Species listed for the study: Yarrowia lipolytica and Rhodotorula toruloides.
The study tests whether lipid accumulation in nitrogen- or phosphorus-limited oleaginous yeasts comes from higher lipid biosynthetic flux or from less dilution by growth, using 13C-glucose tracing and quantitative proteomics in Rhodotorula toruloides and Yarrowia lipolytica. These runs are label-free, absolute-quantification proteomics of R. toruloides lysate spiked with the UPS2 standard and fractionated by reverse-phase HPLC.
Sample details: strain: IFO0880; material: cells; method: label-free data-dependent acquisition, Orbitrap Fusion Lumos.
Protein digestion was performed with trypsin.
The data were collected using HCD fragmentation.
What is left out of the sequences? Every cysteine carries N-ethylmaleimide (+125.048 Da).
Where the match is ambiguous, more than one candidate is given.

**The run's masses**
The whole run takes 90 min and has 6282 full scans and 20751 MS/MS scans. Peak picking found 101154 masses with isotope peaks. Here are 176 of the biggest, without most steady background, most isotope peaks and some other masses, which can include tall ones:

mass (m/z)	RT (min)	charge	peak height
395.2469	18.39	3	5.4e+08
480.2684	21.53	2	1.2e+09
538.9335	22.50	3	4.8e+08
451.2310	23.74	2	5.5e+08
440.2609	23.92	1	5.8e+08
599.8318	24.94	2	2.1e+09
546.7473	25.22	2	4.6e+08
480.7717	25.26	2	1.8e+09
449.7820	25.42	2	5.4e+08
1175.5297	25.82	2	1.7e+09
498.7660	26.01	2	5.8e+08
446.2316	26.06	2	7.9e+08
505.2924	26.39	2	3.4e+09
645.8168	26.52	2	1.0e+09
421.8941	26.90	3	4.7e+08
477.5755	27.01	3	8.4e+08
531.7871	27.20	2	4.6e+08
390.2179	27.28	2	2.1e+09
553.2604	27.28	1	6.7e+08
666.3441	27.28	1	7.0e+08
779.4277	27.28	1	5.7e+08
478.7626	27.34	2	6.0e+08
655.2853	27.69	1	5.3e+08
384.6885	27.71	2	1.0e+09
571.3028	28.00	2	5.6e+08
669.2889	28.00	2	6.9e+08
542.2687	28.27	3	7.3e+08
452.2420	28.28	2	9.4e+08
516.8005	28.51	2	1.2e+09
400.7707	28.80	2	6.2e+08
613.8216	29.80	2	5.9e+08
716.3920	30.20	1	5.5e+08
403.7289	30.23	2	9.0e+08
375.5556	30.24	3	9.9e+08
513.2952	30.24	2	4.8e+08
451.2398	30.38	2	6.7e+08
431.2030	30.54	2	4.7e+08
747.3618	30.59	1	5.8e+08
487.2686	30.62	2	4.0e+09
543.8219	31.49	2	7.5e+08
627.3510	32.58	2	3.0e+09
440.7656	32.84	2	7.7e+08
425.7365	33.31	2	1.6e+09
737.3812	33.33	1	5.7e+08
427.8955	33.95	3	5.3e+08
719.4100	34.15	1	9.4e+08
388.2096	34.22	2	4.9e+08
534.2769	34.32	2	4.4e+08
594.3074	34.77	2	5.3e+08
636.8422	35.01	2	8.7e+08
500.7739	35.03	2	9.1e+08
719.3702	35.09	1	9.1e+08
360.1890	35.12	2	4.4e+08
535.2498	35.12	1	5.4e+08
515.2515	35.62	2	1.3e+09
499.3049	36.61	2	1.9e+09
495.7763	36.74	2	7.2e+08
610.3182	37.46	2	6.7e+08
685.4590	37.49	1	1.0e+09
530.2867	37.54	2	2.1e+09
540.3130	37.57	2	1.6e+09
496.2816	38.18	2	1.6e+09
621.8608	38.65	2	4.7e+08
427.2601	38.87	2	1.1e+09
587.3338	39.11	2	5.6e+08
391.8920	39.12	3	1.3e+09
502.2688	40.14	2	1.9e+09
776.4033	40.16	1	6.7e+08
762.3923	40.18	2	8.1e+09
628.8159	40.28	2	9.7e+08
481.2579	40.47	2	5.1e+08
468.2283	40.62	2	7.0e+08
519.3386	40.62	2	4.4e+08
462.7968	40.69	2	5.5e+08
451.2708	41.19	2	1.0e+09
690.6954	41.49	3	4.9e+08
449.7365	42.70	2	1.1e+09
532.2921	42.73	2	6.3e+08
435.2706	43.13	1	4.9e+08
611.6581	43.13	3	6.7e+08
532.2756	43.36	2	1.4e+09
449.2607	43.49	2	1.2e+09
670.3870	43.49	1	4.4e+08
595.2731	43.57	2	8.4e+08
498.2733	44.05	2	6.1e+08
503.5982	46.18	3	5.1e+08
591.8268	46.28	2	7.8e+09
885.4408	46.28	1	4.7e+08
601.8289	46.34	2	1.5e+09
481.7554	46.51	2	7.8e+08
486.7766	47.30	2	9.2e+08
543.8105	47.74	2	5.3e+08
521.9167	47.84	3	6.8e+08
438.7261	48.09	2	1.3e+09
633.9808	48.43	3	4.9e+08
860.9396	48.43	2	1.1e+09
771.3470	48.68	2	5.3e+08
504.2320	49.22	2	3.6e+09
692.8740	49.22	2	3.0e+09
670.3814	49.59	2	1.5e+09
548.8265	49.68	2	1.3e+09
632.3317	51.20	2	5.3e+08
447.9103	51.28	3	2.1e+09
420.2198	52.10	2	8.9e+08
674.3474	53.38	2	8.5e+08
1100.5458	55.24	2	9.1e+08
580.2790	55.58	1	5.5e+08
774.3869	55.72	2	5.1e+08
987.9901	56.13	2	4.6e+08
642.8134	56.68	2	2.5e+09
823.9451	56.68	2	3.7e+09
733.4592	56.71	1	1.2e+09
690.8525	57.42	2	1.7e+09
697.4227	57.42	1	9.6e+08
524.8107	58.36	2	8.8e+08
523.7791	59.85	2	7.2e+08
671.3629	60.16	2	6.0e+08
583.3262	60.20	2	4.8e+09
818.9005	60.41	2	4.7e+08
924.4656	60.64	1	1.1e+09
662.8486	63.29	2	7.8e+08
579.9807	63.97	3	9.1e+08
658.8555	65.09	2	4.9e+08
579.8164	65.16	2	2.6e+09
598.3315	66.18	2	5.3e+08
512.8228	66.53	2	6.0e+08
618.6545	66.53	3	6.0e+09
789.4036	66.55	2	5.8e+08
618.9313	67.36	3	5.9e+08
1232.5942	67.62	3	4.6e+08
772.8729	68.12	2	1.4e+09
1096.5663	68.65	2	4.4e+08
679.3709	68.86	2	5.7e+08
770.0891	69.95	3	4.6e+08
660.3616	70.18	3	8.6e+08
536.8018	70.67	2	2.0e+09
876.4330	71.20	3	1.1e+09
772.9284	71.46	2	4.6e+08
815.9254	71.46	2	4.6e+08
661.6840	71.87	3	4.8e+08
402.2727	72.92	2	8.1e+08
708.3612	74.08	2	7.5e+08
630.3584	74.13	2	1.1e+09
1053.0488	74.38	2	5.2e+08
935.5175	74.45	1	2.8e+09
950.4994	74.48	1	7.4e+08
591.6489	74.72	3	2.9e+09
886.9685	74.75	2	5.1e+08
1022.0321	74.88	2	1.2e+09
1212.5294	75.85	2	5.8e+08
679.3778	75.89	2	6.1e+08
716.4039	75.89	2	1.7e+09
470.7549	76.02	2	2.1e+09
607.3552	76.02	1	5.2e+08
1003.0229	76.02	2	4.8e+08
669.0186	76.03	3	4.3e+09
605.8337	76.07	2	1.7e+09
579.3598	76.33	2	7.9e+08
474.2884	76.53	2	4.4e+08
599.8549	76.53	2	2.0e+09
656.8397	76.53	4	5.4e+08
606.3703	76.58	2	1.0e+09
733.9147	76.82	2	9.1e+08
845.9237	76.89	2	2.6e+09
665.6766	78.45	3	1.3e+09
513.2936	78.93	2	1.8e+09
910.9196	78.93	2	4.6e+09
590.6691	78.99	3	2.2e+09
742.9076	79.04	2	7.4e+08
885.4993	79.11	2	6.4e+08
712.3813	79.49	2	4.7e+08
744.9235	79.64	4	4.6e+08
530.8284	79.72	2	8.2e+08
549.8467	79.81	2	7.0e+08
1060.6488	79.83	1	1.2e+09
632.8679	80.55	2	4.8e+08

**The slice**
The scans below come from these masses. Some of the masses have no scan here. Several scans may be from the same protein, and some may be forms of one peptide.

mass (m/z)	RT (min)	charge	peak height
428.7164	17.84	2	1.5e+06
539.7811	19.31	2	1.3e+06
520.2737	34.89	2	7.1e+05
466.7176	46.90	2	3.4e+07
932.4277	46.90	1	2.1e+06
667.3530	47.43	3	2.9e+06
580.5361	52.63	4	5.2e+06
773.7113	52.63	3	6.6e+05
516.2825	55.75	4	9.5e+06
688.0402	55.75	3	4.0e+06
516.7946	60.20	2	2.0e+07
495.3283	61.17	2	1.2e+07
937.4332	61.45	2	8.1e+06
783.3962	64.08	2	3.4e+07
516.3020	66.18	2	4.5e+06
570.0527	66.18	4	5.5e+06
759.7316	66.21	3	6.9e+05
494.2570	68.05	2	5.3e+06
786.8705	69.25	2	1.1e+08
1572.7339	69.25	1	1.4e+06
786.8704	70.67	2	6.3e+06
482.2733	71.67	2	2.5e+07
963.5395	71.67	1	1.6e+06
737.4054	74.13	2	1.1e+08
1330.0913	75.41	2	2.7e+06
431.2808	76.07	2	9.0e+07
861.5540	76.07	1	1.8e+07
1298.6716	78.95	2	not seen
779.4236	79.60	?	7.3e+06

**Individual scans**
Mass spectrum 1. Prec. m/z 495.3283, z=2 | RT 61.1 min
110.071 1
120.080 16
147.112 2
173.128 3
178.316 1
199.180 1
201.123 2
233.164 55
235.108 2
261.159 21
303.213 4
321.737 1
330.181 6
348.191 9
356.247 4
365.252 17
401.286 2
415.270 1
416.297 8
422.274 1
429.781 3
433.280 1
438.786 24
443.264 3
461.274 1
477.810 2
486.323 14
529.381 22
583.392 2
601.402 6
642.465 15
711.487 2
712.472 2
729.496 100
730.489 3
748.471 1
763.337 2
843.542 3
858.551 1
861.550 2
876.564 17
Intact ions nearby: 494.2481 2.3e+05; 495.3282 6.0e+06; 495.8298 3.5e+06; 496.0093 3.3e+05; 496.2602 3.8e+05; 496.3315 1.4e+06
What each peak is:
- y(6), 729.496
- a(2), 233.164
- y(7)(2+), 438.786
- y(4), 529.381
- b(2), 261.159
- y(7), 876.564
- y(6)(2+), 365.252
- immonium F, 120.080
- y(5), 642.465
- p-18(2+), 486.323
- b(3), 348.191
- y(3), 416.297
- b(3)-18, 330.181
- y(6)-18(2+), 356.247
- y(2), 303.213
- y(7)-18(2+), 429.781
- b(7), 843.542
- b(4)-18, 443.264
- int. SI-28, 173.128
- y(1), 147.112
- y(6)-18, 711.487
- y(6)-17, 712.472
- int. FS, 235.108
- int. SI, 201.123
- b(4), 461.274
- b(7)(2+), 422.274
- y(7)-18, 858.551
- y(5)(2+), 321.737
- a(4), 433.280
Best candidate: LFSILLRK
Probability correct: 99%

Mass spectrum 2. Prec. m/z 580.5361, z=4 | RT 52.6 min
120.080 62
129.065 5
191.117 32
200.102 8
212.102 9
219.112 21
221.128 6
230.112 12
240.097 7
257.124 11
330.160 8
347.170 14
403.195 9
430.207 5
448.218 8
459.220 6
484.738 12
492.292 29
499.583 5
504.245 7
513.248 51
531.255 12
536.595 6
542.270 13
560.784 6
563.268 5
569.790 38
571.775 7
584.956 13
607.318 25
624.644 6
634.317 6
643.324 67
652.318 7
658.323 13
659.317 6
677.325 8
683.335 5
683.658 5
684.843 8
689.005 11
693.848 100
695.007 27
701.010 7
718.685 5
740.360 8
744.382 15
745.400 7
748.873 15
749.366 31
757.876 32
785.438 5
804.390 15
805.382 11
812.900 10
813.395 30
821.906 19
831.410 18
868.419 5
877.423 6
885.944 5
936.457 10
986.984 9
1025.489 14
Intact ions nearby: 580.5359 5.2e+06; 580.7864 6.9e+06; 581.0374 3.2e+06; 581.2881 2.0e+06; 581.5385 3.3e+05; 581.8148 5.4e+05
What each peak is:
- y(12)(2+), 693.848
- y(11)(2+), 643.324
- immonium F, 120.080
- y(9)(2+), 513.248
- y(10)(2+), 569.790
- y(13)(2+), 757.876
- a(2), 191.117
- y(13)-17(2+), 749.366
- y(7)-18, 813.395
- y(4), 492.292
- y(5), 607.318
- b(2), 219.112
- y(14)(2+), 821.906
- y(7), 831.410
- y(6), 744.382
- y(13)-18(2+), 748.873
- b(3), 347.170
- y(9), 1025.489
- y(17)(3+), 658.323
- b(5)-18, 531.255
- int. QT, 230.112
- y(8)(2+), 484.738
- int. QQ, 257.124
- b(7), 805.382
- y(14)-18(2+), 812.900
- y(16)(2+), 936.457
- y(17)(2+), 986.984
- int. QT-18, 212.102
- int. AQ, 200.102
- b(4), 448.218
- y(12)-18(2+), 684.843
- b(6), 677.325
- y(9)-18(2+), 504.245
- y(18)(3+), 701.010
- y(10)-18(2+), 560.784
- y(16)(3+), 624.644
- y(11)-18(2+), 634.317
- b(6)-18, 659.317
- y(15)-17(2+), 877.423
- int. QTTQ, 459.220
- y(15)(2+), 885.944
- b(4)-18, 430.207
Best candidate: FAQTTQQQTFIGHSHN[Deamidated]GLFR
Probability correct: 99%

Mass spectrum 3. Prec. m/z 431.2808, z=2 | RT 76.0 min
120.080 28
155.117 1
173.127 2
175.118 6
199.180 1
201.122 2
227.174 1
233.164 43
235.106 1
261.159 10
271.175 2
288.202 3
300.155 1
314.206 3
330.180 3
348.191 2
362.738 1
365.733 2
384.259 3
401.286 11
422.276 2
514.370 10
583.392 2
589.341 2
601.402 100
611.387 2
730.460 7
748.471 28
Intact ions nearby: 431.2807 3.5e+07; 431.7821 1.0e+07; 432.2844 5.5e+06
Relative to scan 1, this peptide measures about 128.10 Da lighter. Recurring here: scan 1's b(2) and b(3). Shifted by that mass: scan 1's y(2) to 175.118 (y(1) here), y(3) to 288.202 (y(2) here), y(4) to 401.286 (y(3) here), y(5) to 514.370 (y(4) here), y(6) to 601.402 (y(5) here).
What each peak is:
- y(5), 601.402
- a(2), 233.164
- immonium F, 120.080
- y(6), 748.471
- y(3), 401.286
- b(2), 261.159
- y(4), 514.370
- y(6)-18, 730.460
- y(1), 175.118
- b(3)-18, 330.180
- y(2), 288.202
- y(3)-17, 384.259
- int. SIL, 314.206
- y(2)-17, 271.175
- int. SI-28, 173.127
- b(3), 348.191
- y(6)-18(2+), 365.733
- y(5)-18, 583.392
- p-18(2+), 422.276
- int. SI, 201.122
- int. FS, 235.106
- int. IL, 227.174
- int. IL-28, 199.180
Best candidate: LFSILLR
Probability correct: 85%
Not ruled out: LFSLLLR 10%
These differ only by I and L, which have the same mass.

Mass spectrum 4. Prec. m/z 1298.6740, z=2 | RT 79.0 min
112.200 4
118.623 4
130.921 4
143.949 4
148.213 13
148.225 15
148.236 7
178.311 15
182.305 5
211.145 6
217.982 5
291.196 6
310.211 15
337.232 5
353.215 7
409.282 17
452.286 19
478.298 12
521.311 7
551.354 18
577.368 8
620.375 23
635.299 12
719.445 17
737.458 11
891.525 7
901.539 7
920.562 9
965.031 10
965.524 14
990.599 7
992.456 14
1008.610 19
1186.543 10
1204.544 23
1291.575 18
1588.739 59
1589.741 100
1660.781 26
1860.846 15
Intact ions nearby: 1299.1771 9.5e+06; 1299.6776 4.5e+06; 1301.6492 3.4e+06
What each peak is:
- y(17) isotope, 1589.741
- y(17), 1588.739
- y(13), 1204.544
- b(7)-18, 620.375
- b(11), 1008.610
- b(5), 452.286
- y(14), 1291.575
- b(6), 551.354
- int. PLVV, 409.282
- b(8)-18, 719.445
- int. PLV, 310.211
- y(11), 992.456
- y(7), 635.299
- b(8), 737.458
- y(13)-18, 1186.543
- b(4), 353.215
- b(11)-18, 990.599
- int. PL, 211.145
Best candidate: AAPLVVSVSLAPSLSPDGQTAGSGATDK
Probability correct: 90%

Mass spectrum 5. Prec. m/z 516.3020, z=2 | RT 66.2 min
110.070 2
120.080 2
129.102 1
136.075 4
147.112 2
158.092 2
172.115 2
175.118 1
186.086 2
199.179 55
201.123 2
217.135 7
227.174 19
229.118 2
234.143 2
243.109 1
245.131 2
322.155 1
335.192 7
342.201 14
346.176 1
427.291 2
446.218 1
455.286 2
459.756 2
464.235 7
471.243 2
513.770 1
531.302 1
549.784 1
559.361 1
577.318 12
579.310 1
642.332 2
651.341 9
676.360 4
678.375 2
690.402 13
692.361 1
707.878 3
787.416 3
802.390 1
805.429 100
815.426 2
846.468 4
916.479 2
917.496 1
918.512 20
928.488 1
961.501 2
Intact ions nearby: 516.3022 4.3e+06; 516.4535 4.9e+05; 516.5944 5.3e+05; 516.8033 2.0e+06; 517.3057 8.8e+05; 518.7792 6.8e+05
What each peak is:
- y(7), 805.429
- a(2), 199.179
- y(8), 918.512
- b(2), 227.174
- b(3), 342.201
- y(6), 690.402
- y(5), 577.318
- y(4), 464.235
- y(3), 335.192
- y(7)-18, 787.416
- int. LD, 229.118
- y(2), 234.143
- b(4), 455.286
- int. LD-28, 201.123
- y(1), 147.112
- int. DLLE, 471.243
- y(8)(2+), 459.756
- a(4), 427.291
- y(1)-18, 129.102
- y(4)-18, 446.218
Best candidate: LLDLLETSK
Probability correct: 99%
Probably mixed in: MLGSIQTHFWAVR, charge 3, m/z 515.94; its peaks: y(1) 175.118, b(2) 245.131, y(4) 531.302, y(5) 678.375, y(6) 815.426, y(7) 916.479

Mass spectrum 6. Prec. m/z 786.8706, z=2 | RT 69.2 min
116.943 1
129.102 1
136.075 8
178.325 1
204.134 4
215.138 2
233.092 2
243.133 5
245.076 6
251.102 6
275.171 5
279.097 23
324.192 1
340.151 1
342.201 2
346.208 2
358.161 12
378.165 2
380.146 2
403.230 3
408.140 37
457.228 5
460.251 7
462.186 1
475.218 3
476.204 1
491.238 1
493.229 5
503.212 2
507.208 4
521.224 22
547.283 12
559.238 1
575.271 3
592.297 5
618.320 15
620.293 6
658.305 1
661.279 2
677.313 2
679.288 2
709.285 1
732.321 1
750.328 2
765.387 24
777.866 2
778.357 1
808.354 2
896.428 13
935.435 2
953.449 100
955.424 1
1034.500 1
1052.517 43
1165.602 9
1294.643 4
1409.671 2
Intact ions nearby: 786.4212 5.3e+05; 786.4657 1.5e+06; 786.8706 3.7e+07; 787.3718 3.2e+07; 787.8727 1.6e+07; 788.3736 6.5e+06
What each peak is:
- y(11), 953.449
- y(12), 1052.517
- b(3), 408.140
- y(9), 765.387
- b(2), 279.097
- b(4), 521.224
- y(8), 618.320
- y(10), 896.428
- int. DEL, 358.161
- y(7), 547.283
- y(13), 1165.602
- immonium Y, 136.075
- y(6), 460.251
- b(5), 620.293
- a(2), 251.102
- int. DE, 245.076
- a(4), 493.229
- a(5), 592.297
- int. DELV, 457.228
- y(3), 275.171
- int. EL, 243.133
- y(2), 204.134
- y(14), 1294.643
- y(5), 403.230
- y(4), 346.208
- y(11)-18, 935.435
- b(7), 808.354
- b(6), 677.313
- b(4)-18, 503.212
- y(15), 1409.671
- p-18(2+), 777.866
- int. EL-28, 215.138
- a(3), 380.146
- int. ELV, 342.201
- p-17(2+), 778.357
- int. ELV-18, 324.192
- b(8), 955.424
- y(12)-18, 1034.500
- y(1)-18, 129.102
- int. DEL-18, 340.151
Best candidate: YDELVGMFASGGAAGK
Probability correct: 99%

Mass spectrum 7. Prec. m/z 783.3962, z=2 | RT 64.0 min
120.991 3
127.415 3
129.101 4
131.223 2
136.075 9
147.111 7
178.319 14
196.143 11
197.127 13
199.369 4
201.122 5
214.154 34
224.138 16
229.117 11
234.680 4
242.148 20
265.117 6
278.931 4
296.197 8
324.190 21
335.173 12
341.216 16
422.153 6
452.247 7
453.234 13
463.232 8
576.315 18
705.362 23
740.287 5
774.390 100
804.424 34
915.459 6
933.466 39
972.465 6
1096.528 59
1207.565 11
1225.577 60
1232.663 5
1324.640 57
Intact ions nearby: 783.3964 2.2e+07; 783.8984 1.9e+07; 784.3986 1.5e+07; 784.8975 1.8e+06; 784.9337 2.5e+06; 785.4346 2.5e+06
What each peak is:
- p-18(2+), 774.390
- y(10), 1225.577
- y(9), 1096.528
- y(11), 1324.640
- y(8), 933.466
- y(7), 804.424
- a(2), 214.154
- y(6), 705.362
- b(3)-17, 324.190
- b(2), 242.148
- y(5), 576.315
- b(2)-18, 224.138
- b(3), 341.216
- b(4)-17, 453.234
- y(3), 335.173
- int. VE, 229.117
- y(10)-18, 1207.565
- immonium Y, 136.075
- y(4), 463.232
- y(1), 147.111
- b(4)-18, 452.247
- b(8)-18, 972.465
- int. EYE, 422.153
- y(8)-18, 915.459
- int. VE-28, 201.122
- y(1)-18, 129.101
Best candidate: QLVEYEVELQGMK
Probability correct: 99%

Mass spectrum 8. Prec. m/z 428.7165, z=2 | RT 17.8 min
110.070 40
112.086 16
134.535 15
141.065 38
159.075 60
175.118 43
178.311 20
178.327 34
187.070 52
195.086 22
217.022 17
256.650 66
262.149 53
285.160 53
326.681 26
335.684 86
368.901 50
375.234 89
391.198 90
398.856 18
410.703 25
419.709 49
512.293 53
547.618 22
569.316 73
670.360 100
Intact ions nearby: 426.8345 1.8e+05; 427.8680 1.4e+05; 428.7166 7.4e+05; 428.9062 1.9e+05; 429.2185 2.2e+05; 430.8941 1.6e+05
What each peak is:
- y(6), 670.360
- y(7)-18(2+), 391.198
- y(3), 375.234
- y(6)(2+), 335.684
- y(5), 569.316
- y(4)(2+), 256.650
- a(2), 159.075
- y(2), 262.149
- y(5)(2+), 285.160
- y(4), 512.293
- b(2), 187.070
- p-18(2+), 419.709
- y(1), 175.118
- immonium H, 110.070
- y(6)-18(2+), 326.681
- int. GH, 195.086
- immonium R-17, 112.086
Best candidate: GETGHISR
Probability correct: 99%

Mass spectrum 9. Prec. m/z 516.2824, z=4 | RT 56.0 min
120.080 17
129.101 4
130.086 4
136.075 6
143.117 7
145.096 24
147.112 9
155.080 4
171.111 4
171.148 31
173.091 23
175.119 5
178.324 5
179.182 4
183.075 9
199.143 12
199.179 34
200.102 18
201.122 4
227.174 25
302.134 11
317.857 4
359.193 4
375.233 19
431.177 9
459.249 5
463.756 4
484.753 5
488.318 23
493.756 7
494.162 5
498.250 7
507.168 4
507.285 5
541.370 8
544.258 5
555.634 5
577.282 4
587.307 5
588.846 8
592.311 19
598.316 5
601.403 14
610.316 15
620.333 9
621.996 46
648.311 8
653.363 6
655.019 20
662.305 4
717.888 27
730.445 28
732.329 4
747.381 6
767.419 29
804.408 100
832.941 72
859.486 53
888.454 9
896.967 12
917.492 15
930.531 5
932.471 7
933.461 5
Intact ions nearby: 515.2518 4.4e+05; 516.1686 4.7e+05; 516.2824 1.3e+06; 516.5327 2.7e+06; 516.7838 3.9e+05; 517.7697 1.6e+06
What each peak is:
- y(14)(2+), 832.941
- y(16)(3+), 621.996
- a(2), 171.148
- y(13)(2+), 767.419
- y(12)(2+), 717.888
- y(17)(3+), 655.019
- y(15)(2+), 896.967
- b(2), 199.143
- y(15)-17(2+), 888.454
- y(1), 147.112
- y(5), 541.370
- y(10)(2+), 588.846
- y(11)(2+), 653.363
- y(14)(3+), 555.634
- y(15)(3+), 598.316
- y(1)-18, 129.101
- y(2)-17, 201.122
- y(1)-17, 130.086
Best candidate: VVAQMVEEHRDNIPLLAK
Probability correct: 99%

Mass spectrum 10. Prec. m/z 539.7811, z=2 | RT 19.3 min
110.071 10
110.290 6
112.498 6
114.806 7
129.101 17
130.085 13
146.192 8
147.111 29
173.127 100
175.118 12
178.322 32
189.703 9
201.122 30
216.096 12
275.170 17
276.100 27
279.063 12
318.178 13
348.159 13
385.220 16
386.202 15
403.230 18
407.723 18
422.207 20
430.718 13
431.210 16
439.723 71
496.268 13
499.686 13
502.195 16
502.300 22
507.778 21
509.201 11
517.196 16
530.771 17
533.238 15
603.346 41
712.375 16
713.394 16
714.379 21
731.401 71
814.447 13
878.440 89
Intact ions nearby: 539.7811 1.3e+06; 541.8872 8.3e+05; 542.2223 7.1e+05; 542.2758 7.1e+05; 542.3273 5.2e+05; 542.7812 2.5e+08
What each peak is:
- a(2), 173.127
- y(7), 878.440
- y(6), 731.401
- y(7)(2+), 439.723
- y(5), 603.346
- b(2), 201.122
- y(1), 147.111
- int. M[Oxidation]Q, 276.100
- y(4), 502.300
- y(6)-17, 714.379
- p-64(2+), 507.778
- y(7)-64(2+), 407.723
- y(3), 403.230
- y(2), 275.170
- p-18(2+), 530.771
- y(1)-18, 129.101
- y(7)-17(2+), 431.210
- y(6)-18, 713.394
- y(3)-18, 385.220
- y(3)-17, 386.202
- b(3), 348.159
- y(7)-18(2+), 430.718
- y(8)(2+), 496.268
- y(7)-64, 814.447
- y(1)-17, 130.085
Best candidate: SLM[Oxidation]QTVQQK
Probability correct: 99%

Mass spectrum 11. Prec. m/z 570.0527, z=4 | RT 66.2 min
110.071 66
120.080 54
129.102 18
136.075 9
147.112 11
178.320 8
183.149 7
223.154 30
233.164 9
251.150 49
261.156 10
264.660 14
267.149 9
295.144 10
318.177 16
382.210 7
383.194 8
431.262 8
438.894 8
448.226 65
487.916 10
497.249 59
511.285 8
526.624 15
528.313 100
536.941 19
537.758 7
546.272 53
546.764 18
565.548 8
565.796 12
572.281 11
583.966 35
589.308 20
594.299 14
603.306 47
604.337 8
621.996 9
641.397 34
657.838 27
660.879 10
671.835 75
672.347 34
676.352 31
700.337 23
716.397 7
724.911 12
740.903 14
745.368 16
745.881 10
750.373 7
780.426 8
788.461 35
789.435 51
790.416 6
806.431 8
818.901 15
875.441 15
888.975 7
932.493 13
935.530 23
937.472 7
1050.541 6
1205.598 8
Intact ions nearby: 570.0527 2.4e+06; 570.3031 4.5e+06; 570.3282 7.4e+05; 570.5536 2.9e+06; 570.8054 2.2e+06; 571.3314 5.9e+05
What each peak is:
- y(5), 528.313
- b(12)(2+), 671.835
- immonium H, 110.071
- b(12)(3+), 448.226
- b(13)(3+), 497.249
- immonium F, 120.080
- b(14)(3+), 546.272
- y(14)(2+), 789.435
- b(2), 251.150
- b(11)(2+), 603.306
- b(15)(3+), 583.966
- y(7), 788.461
- y(6), 641.397
- a(6), 672.347
- y(18)(3+), 676.352
- a(2), 223.154
- b(6), 700.337
- y(8), 935.530
- y(1)-18, 129.102
- b(10)(2+), 546.764
- b(13)(2+), 745.368
- y(3), 318.177
- b(15)(2+), 875.441
- y(14)(3+), 526.624
- b(14)(2+), 818.901
- b(11)-18(2+), 594.299
- y(5)(2+), 264.660
- y(13)(2+), 740.903
- y(17)(2+), 932.493
- p-17(4+), 565.796
- b(5), 572.281
- y(1), 147.112
- int. FF, 295.144
- y(2), 261.156
- int. FF-28, 267.149
- immonium Y, 136.075
- y(17)(3+), 621.996
- p-18(4+), 565.548
- y(14)-18(2+), 780.426
- y(4), 431.262
- y(5)-17, 511.285
- b(11), 1205.598
- b(10)-18(2+), 537.758
- int. PLGN, 382.210
- y(16)(2+), 888.975
Best candidate: HLYSAQPHGTLHFFLPLGNK
Probability correct: 99%

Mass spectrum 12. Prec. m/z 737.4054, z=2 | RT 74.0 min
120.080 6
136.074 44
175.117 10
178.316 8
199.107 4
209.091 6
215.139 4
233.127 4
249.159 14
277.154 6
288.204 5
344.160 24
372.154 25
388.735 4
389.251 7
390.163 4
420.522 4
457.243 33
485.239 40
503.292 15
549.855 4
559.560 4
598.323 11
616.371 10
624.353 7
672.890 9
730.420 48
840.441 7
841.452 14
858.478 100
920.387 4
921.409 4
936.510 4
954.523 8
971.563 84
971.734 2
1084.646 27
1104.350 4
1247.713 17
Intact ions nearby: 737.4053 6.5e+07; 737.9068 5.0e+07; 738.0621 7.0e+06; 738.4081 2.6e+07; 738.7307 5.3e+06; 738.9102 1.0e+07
What each peak is:
- y(7), 858.478
- y(8), 971.563
- y(6), 730.420
- immonium Y, 136.074
- b(4)-18, 485.239
- y(9), 1084.646
- b(3)-18, 372.154
- y(10), 1247.713
- y(4), 503.292
- int. YL-28, 249.159
- y(7)-17, 841.452
- b(5)-18, 598.323
- y(1), 175.117
- y(5), 616.371
- y(11)(2+), 672.890
- y(8)-17, 954.523
- y(3), 389.251
- y(10)(2+), 624.353
- b(2)-18, 209.091
- int. YL, 277.154
- y(2), 288.204
- b(3), 390.163
- a(2), 199.107
- int. TL, 215.139
Best candidate: EPYLLQNLNTLR
Probability correct: 99%

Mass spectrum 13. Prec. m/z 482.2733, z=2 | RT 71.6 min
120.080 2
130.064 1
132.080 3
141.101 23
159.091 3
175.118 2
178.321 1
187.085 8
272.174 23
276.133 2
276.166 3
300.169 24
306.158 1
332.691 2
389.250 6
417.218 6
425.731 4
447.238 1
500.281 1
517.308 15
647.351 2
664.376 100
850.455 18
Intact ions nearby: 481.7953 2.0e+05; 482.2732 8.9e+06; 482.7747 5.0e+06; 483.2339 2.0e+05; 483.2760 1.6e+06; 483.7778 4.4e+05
What each peak is:
- y(5), 664.376
- b(2), 300.169
- a(2), 272.174
- y(6), 850.455
- y(4), 517.308
- y(6)-17(2+), 417.218
- y(3), 389.250
- y(6)(2+), 425.731
- y(2), 276.166
- immonium W, 159.091
- y(1), 175.118
- immonium F, 120.080
- y(5)(2+), 332.691
- y(5)-17, 647.351
- int. FQ, 276.133
- y(4)-17, 500.281
- b(3), 447.238
Best candidate: LWFQLTR
Probability correct: 99%

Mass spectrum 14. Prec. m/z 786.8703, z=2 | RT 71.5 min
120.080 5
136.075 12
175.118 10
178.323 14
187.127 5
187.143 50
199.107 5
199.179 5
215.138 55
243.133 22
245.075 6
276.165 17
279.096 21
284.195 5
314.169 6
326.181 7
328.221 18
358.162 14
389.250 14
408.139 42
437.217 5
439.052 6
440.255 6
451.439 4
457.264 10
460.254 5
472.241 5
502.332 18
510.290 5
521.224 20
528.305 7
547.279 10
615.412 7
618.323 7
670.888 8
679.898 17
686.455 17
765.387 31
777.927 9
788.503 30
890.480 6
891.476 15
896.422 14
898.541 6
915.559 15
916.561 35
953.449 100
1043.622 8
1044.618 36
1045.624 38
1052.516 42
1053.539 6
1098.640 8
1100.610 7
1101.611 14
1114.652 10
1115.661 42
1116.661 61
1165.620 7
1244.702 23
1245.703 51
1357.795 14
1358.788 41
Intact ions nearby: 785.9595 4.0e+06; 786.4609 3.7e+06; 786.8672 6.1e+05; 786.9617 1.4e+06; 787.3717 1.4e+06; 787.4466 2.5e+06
Same precursor as scan 6, but 2 min later. Recurring here: scan 6's y(6), y(7), y(8), y(9), y(10), y(11), y(12) and y(13).
What each peak is:
- y(11), 953.449
- y(12), 1052.516
- b(3), 408.139
- y(9), 765.387
- b(2), 279.096
- b(4), 521.224
- int. DEL, 358.162
- y(10), 896.422
- immonium Y, 136.075
- y(7), 547.279
- y(8), 618.323
- y(13), 1165.620
- y(6), 460.254
- immonium F, 120.080
Best candidate: YDELVGMFASGGAAGK
Probability correct: 99%
Probably mixed in: TILEAQQTAILLTR, charge 2, m/z 785.96; its peaks: y(1) 175.118, b(2) 215.138, y(2) 276.165, b(3) 328.221, y(3) 389.250, b(4) 457.264, y(4) 502.332, b(5) 528.305, y(5) 615.412, y(6) 686.455, y(8) 915.559, y(9) 1043.622, y(10) 1114.652

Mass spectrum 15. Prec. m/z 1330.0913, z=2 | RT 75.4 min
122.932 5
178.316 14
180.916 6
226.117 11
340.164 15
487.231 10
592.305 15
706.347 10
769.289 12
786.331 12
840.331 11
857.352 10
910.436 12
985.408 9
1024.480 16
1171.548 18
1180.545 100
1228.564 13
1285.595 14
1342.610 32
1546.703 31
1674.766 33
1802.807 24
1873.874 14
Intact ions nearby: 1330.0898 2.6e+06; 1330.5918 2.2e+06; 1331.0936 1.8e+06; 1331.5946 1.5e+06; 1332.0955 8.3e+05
What each peak is:
- y(27)(2+), 1180.545
- y(20), 1674.766
- y(16), 1342.610
- y(18), 1546.703
- y(22), 1802.807
- y(13), 1171.548
- y(12), 1024.480
- y(6), 592.305
- y(23), 1873.874
- y(15), 1285.595
- y(14), 1228.564
- b(6), 786.331
- b(6)-17, 769.289
- y(10), 910.436
- int. PQ, 226.117
- b(7)-17, 840.331
- b(7), 857.352
- int. PQNF, 487.231
- y(8), 706.347
- b(9), 985.408
Best candidate: ACPQNFAGAGAGFGGGFGGGFGGPGYGAK
Probability correct: 90%

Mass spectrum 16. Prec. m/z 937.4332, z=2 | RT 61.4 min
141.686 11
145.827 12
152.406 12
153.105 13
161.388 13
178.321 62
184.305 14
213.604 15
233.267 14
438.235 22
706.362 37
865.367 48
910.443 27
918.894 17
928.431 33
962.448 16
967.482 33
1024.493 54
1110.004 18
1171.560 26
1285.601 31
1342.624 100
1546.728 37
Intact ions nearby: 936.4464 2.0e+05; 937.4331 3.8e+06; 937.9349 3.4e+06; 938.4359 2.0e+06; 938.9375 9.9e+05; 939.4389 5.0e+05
Compared with scan 15, the neutral mass is about 785.32 Da lighter. The peaks in common include scan 15's y(8), y(10), y(12), y(13), y(15), y(16) and y(18).
What each peak is:
- y(16), 1342.624
- y(12), 1024.493
- y(18), 1546.728
- y(8), 706.362
- y(11), 967.482
- p-18(2+), 928.431
- y(15), 1285.601
- y(10), 910.443
- y(13), 1171.560
- y(4), 438.235
Best candidate: AGAGAGFGGGFGGGFGGPGYGAK
Probability correct: 90%

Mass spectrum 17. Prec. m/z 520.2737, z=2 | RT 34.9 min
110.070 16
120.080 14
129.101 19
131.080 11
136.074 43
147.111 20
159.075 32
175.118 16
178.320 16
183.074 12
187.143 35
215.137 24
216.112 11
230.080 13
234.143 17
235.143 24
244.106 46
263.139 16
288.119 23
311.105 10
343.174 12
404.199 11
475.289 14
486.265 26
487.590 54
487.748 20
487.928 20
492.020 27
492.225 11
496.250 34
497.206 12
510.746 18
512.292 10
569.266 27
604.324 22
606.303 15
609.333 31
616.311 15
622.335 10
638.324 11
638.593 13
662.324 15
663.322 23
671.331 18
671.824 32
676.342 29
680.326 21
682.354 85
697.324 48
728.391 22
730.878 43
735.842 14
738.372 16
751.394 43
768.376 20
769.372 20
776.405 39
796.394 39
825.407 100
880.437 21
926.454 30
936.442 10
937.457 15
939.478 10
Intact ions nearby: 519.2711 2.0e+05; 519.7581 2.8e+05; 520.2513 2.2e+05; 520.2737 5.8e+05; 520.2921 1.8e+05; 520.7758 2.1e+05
What each peak is:
- y(7), 825.407
- immonium Y, 136.074
- a(2), 187.143
- y(4), 496.250
- y(5), 609.333
- y(8), 926.454
- b(2), 215.137
- y(1), 175.118
- y(6), 738.372
- y(7)-18(2+), 404.199
Best candidate: LTSELAYSR
Probability correct: 99%

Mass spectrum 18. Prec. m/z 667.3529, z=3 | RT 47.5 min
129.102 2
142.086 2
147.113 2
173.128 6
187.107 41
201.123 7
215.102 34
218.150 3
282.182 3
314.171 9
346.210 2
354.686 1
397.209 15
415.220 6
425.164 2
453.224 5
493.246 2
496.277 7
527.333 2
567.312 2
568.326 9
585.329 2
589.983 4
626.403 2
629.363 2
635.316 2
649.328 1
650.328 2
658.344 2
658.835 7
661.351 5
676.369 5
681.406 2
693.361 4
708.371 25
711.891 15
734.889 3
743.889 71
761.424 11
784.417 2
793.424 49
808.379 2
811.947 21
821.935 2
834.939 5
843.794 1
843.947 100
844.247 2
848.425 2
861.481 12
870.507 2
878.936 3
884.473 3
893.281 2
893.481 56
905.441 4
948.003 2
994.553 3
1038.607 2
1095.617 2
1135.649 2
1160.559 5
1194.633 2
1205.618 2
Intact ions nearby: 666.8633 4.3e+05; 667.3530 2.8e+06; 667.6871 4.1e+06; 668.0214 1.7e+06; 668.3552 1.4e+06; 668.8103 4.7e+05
What each peak is:
- y(16)(2+), 843.947
- y(14)(2+), 743.889
- y(17)(2+), 893.481
- y(15)(2+), 793.424
- a(2), 187.107
- b(2), 215.102
- y(13)(2+), 708.371
- y(16)-64(2+), 811.947
- y(14)-64(2+), 711.891
- b(4)-18, 397.209
- y(17)-64(2+), 861.481
- y(15)-64(2+), 761.424
- b(3), 314.171
- y(2)-17, 201.123
- b(5)-18, 496.277
- y(12)(2+), 658.835
- b(4), 415.220
- y(11), 1160.559
- y(8)(2+), 453.224
- y(16)-18(2+), 834.939
- p-18(3+), 661.351
- y(13)-64(2+), 676.369
- y(8), 905.441
- y(6), 693.361
- y(17)-18(2+), 884.473
- y(2), 218.150
- y(14)-18(2+), 734.889
- b(11), 1095.617
- y(15)-18(2+), 784.417
- y(4), 493.246
- y(1), 147.113
- y(1)-18, 129.102
- b(6)-18, 567.312
- b(6), 585.329
- y(12)-17(2+), 650.328
- y(6)-64, 629.363
- y(3), 346.210
Best candidate: DVVTVAVRPGTPDTVM[Oxidation]QAK
Probability correct: 99%

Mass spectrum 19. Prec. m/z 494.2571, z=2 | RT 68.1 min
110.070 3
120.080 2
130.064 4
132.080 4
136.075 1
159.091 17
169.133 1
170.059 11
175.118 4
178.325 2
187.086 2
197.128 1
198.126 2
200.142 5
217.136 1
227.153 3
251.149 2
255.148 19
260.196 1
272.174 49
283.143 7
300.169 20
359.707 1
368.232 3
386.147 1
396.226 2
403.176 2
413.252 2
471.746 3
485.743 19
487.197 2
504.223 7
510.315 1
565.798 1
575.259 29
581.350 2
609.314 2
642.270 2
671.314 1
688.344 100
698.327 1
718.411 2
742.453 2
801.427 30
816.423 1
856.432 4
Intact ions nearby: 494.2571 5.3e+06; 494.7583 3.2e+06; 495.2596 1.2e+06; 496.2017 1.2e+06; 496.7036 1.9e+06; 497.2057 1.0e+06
What each peak is:
- y(5), 688.344
- a(2), 272.174
- y(6), 801.427
- y(4), 575.259
- b(2), 300.169
- p-17(2+), 485.743
- immonium W, 159.091
- y(3), 504.223
- y(1), 175.118
- b(3), 413.252
- y(2), 403.176
- y(3)-17, 487.197
- y(2)-17, 386.147
- y(5)-17, 671.314
Best candidate: WLLATCR
Probability correct: 99%

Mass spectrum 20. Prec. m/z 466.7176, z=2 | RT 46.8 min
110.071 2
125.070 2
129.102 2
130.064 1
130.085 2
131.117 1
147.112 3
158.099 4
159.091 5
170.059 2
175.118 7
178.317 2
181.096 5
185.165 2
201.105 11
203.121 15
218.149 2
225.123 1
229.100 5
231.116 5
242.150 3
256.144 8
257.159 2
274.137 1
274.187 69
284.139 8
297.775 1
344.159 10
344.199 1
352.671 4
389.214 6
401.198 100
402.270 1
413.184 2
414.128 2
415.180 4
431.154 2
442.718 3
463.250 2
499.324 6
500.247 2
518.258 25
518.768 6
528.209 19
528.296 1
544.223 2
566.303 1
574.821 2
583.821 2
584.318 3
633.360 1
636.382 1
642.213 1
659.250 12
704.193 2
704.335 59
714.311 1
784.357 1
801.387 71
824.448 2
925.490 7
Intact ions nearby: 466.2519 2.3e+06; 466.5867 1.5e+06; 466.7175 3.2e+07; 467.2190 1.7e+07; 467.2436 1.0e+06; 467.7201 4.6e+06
What each peak is:
- y(6)(2+), 401.198
- y(6), 801.387
- y(2), 274.187
- y(5), 704.335
- y(4), 518.258
- int. PWED, 528.209
- b(5), 659.250
- a(2), 201.105
- y(5)-17(2+), 344.159
- int. PW, 284.139
- int. PW-28, 256.144
- y(1), 175.118
- y(3), 389.214
- immonium W, 159.091
- b(2), 229.100
- b(3), 415.180
- y(5)(2+), 352.671
- int. PWE, 413.184
- int. WED, 431.154
- y(2)-17, 257.159
- b(4), 544.223
- y(4)-18, 500.247
- y(6)-17, 784.357
Best candidate: MPWEDVR
Probability correct: 99%
Probably mixed in: MVLQTGMHPAALK, charge 3, m/z 466.25; its peaks: y(1) 147.112, b(2) 231.116, b(3) 344.199, y(4) 402.270, y(5) 499.324, y(6) 636.382, y(8) 824.448, y(9) 925.490

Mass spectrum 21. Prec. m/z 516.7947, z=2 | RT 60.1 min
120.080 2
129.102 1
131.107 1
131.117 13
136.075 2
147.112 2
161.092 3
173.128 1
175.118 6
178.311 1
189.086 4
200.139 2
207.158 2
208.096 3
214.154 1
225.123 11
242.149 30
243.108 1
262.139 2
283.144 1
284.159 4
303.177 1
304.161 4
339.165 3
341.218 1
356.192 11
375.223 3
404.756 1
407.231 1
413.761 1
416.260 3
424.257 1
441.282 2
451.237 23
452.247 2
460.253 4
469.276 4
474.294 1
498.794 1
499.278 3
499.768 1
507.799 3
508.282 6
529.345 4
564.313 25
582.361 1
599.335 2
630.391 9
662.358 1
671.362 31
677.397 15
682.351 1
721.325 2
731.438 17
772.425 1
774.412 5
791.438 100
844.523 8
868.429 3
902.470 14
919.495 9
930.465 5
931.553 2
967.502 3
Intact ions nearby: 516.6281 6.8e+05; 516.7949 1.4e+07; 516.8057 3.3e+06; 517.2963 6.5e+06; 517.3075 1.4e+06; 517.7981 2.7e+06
What each peak is:
- y(6), 791.438
- b(2), 242.149
- y(4), 564.313
- y(5), 677.397
- y(7)-17, 902.470
- b(2)-17, 225.123
- b(3), 356.192
- y(7), 919.495
- y(1), 175.118
- p-17(2+), 508.282
- y(6)-17, 774.412
- y(2), 304.161
- y(7)(2+), 460.253
- b(4), 469.276
- b(3)-17, 339.165
- b(4)-17, 452.247
- immonium F, 120.080
- a(4), 441.282
- int. QN, 243.108
- a(2), 214.154
- int. NLL, 341.218
- b(5), 582.361
Best candidate: LQNLLFER
Probability correct: 99%

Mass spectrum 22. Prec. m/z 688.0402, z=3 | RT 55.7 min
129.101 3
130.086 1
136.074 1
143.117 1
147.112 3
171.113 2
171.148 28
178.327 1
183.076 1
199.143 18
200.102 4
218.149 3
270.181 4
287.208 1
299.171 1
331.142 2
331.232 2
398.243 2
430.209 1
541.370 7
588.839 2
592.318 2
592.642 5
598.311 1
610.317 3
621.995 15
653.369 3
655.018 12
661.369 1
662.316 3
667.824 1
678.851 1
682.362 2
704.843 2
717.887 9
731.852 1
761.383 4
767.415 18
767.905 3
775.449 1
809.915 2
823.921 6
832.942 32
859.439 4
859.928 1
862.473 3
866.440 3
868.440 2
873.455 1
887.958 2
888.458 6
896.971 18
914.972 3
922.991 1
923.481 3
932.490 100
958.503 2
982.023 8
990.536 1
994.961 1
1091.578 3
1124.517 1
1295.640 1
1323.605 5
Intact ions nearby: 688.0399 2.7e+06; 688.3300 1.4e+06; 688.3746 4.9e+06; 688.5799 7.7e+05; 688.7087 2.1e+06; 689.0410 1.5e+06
The same neutral mass as scan 9, at another charge and at about the same time. The peaks in common include scan 9's y(10)(2+), y(11)(2+), y(12)(2+), y(13)(2+), y(14)(2+), y(15)(2+), y(16)(3+) and y(17)(3+).
What each peak is:
- y(16)(2+), 932.490
- y(14)(2+), 832.942
- a(2), 171.148
- y(13)(2+), 767.415
- y(15)(2+), 896.971
- b(2), 199.143
- y(16)(3+), 621.995
- y(17)(3+), 655.018
- y(12)(2+), 717.887
- y(17)(2+), 982.023
- y(5), 541.370
- y(15)-17(2+), 888.458
- int. AQ, 200.102
- b(3), 270.181
- b(13)(2+), 761.383
- y(1)-18, 129.101
- y(2), 218.149
- y(16)-18(2+), 923.481
- y(11)(2+), 653.369
- b(15)(2+), 866.440
- y(1), 147.112
- y(15)-18(2+), 887.958
- b(17)(2+), 958.503
- y(3), 331.232
- b(4), 398.243
- y(10)(2+), 588.839
- b(14)(2+), 809.915
- int. VA, 171.113
- p-17(3+), 682.362
- b(8)-18, 868.440
- b(12)(2+), 704.843
- int. AQM, 331.142
- b(16)(2+), 922.991
- int. VA-28, 143.117
- int. VAQ, 299.171
- int. VAQM, 430.209
- y(1)-17, 130.086
Best candidate: VVAQMVEEHRDNIPLLAK
Probability correct: 99%

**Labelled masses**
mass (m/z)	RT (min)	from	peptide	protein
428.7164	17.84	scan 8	GETGHISR	RHTO0S02e14202g1_1 (A0A061AIK3)
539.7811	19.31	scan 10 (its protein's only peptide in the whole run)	SLM[Oxidation]QTVQQK	Geranylgeranyl transferase type-2 subunit alpha (A0A0K3CJM8) (rests on one peptide)
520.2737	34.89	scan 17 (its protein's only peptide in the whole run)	LTSELAYSR	Uncharacterized protein (A0A0K3CH04) (rests on one peptide)
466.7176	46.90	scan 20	MPWEDVR	histidine--tRNA ligase (A0A2T0AHM0)
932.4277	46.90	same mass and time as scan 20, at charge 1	MPWEDVR	histidine--tRNA ligase (A0A2T0AHM0)
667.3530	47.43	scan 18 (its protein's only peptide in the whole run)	DVVTVAVRPGTPDTVM[Oxidation]QAK	RHTO0S02e03136g1_1 (A0A061AP85) (rests on one peptide)
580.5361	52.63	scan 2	FAQTTQQQTFIGHSHN[Deamidated]GLFR	BY PROTMAP: gi|472584437|gb|EMS22031.1| vacuolar import and degradation protein [Rhodosporidium toruloides NP11] (A0A0K3CSF1)
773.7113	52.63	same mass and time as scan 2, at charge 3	FAQTTQQQTFIGHSHN[Deamidated]GLFR	BY PROTMAP: gi|472584437|gb|EMS22031.1| vacuolar import and degradation protein [Rhodosporidium toruloides NP11] (A0A0K3CSF1)
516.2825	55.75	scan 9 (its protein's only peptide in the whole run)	VVAQMVEEHRDNIPLLAK	Protein-serine/threonine kinase (A0A0K3CHW4) (rests on one peptide)
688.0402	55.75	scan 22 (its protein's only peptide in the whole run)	VVAQMVEEHRDNIPLLAK	Protein-serine/threonine kinase (A0A0K3CHW4) (rests on one peptide)
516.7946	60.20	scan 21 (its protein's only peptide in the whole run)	LQNLLFER	Fms-interacting protein-domain containing protein (A0A0K3CIK1) (rests on one peptide)
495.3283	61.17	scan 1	LFSILLRK	histidine--tRNA ligase (A0A2T0AHM0)
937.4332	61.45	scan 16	AGAGAGFGGGFGGGFGGPGYGAK	RHTO0S02e14202g1_1 (A0A061AIK3)
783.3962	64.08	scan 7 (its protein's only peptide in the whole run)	QLVEYEVELQGMK	Protein AF-9 homolog (A0A0K3CLA6) (rests on one peptide)
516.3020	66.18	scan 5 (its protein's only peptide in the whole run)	LLDLLETSK	CNH domain-containing protein (A0A2T0A5Y1) (rests on one peptide)
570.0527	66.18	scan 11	HLYSAQPHGTLHFFLPLGNK	Metallo-beta-lactamase domain-containing protein (A0A0K3CKH4)
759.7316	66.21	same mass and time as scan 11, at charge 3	HLYSAQPHGTLHFFLPLGNK	Metallo-beta-lactamase domain-containing protein (A0A0K3CKH4)
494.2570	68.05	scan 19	WLLATCR	BY PROTMAP: gi|472584437|gb|EMS22031.1| vacuolar import and degradation protein [Rhodosporidium toruloides NP11] (A0A0K3CSF1)
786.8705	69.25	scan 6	YDELVGMFASGGAAGK	histidine--tRNA ligase (A0A2T0AHM0)
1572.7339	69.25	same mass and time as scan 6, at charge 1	YDELVGMFASGGAAGK	histidine--tRNA ligase (A0A2T0AHM0)
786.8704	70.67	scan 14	YDELVGMFASGGAAGK	histidine--tRNA ligase (A0A2T0AHM0)
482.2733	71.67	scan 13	LWFQLTR	BY PROTMAP: gi|472582869|gb|EMS20540.1| 26S proteasome regulatory subunit N9 [Rhodosporidium toruloides NP11] gi|647402130|emb|CDR48438.1| RHTO0S17e03620g1_1 [Rhodosporidium toruloides] (A0A0K3CPD0)
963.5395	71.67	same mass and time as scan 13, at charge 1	LWFQLTR	BY PROTMAP: gi|472582869|gb|EMS20540.1| 26S proteasome regulatory subunit N9 [Rhodosporidium toruloides NP11] gi|647402130|emb|CDR48438.1| RHTO0S17e03620g1_1 [Rhodosporidium toruloides] (A0A0K3CPD0)
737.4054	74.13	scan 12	EPYLLQNLNTLR	BY PROTMAP: gi|472582869|gb|EMS20540.1| 26S proteasome regulatory subunit N9 [Rhodosporidium toruloides NP11] gi|647402130|emb|CDR48438.1| RHTO0S17e03620g1_1 [Rhodosporidium toruloides] (A0A0K3CPD0)
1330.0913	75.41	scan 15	ACPQNFAGAGAGFGGGFGGGFGGPGYGAK	RHTO0S02e14202g1_1 (A0A061AIK3)
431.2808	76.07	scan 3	LFSILLR	histidine--tRNA ligase (A0A2T0AHM0)
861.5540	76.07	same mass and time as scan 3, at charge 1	LFSILLR	histidine--tRNA ligase (A0A2T0AHM0)
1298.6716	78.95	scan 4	AAPLVVSVSLAPSLSPDGQTAGSGATDK	Metallo-beta-lactamase domain-containing protein (A0A0K3CKH4)
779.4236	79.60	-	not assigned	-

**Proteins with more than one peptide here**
- Scans 1, 3, 6, 14 and 20: 4 peptides of histidine--tRNA ligase (AAT19DRAFT_8575, A0A2T0AHM0). These scans cover residues 279-285, 432-447 and 460-467 of its 582 residues.
- Scans 2 and 19: 2 peptides of BY PROTMAP: gi|472584437|gb|EMS22031.1| vacuolar import and degradation protein [Rhodosporidium toruloides NP11] (FGENESH: predicted gene_17.169, A0A0K3CSF1). These scans cover residues 672-691 and 767-773 of its 927 residues.
- Scans 4 and 11: 2 peptides of Metallo-beta-lactamase domain-containing protein (FGENESH: predicted gene_9.399, A0A0K3CKH4). These scans cover residues 22-49 and 208-227 of its 439 residues.
- Scans 8, 15 and 16: 3 peptides of RHTO0S02e14202g1_1 (RHTO0S_02e14202g, A0A061AIK3). These scans cover residues 97-125 and 172-179 of its 191 residues.
- Scans 12 and 13: 2 peptides of BY PROTMAP: gi|472582869|gb|EMS20540.1| 26S proteasome regulatory subunit N9 [Rhodosporidium toruloides NP11] gi|647402130|emb|CDR48438.1| RHTO0S17e03620g1_1 [Rhodosporidium toruloides] (FGENESH: predicted gene_13.1, A0A0K3CPD0). These scans cover residues 43-49 and 270-281 of its 389 residues.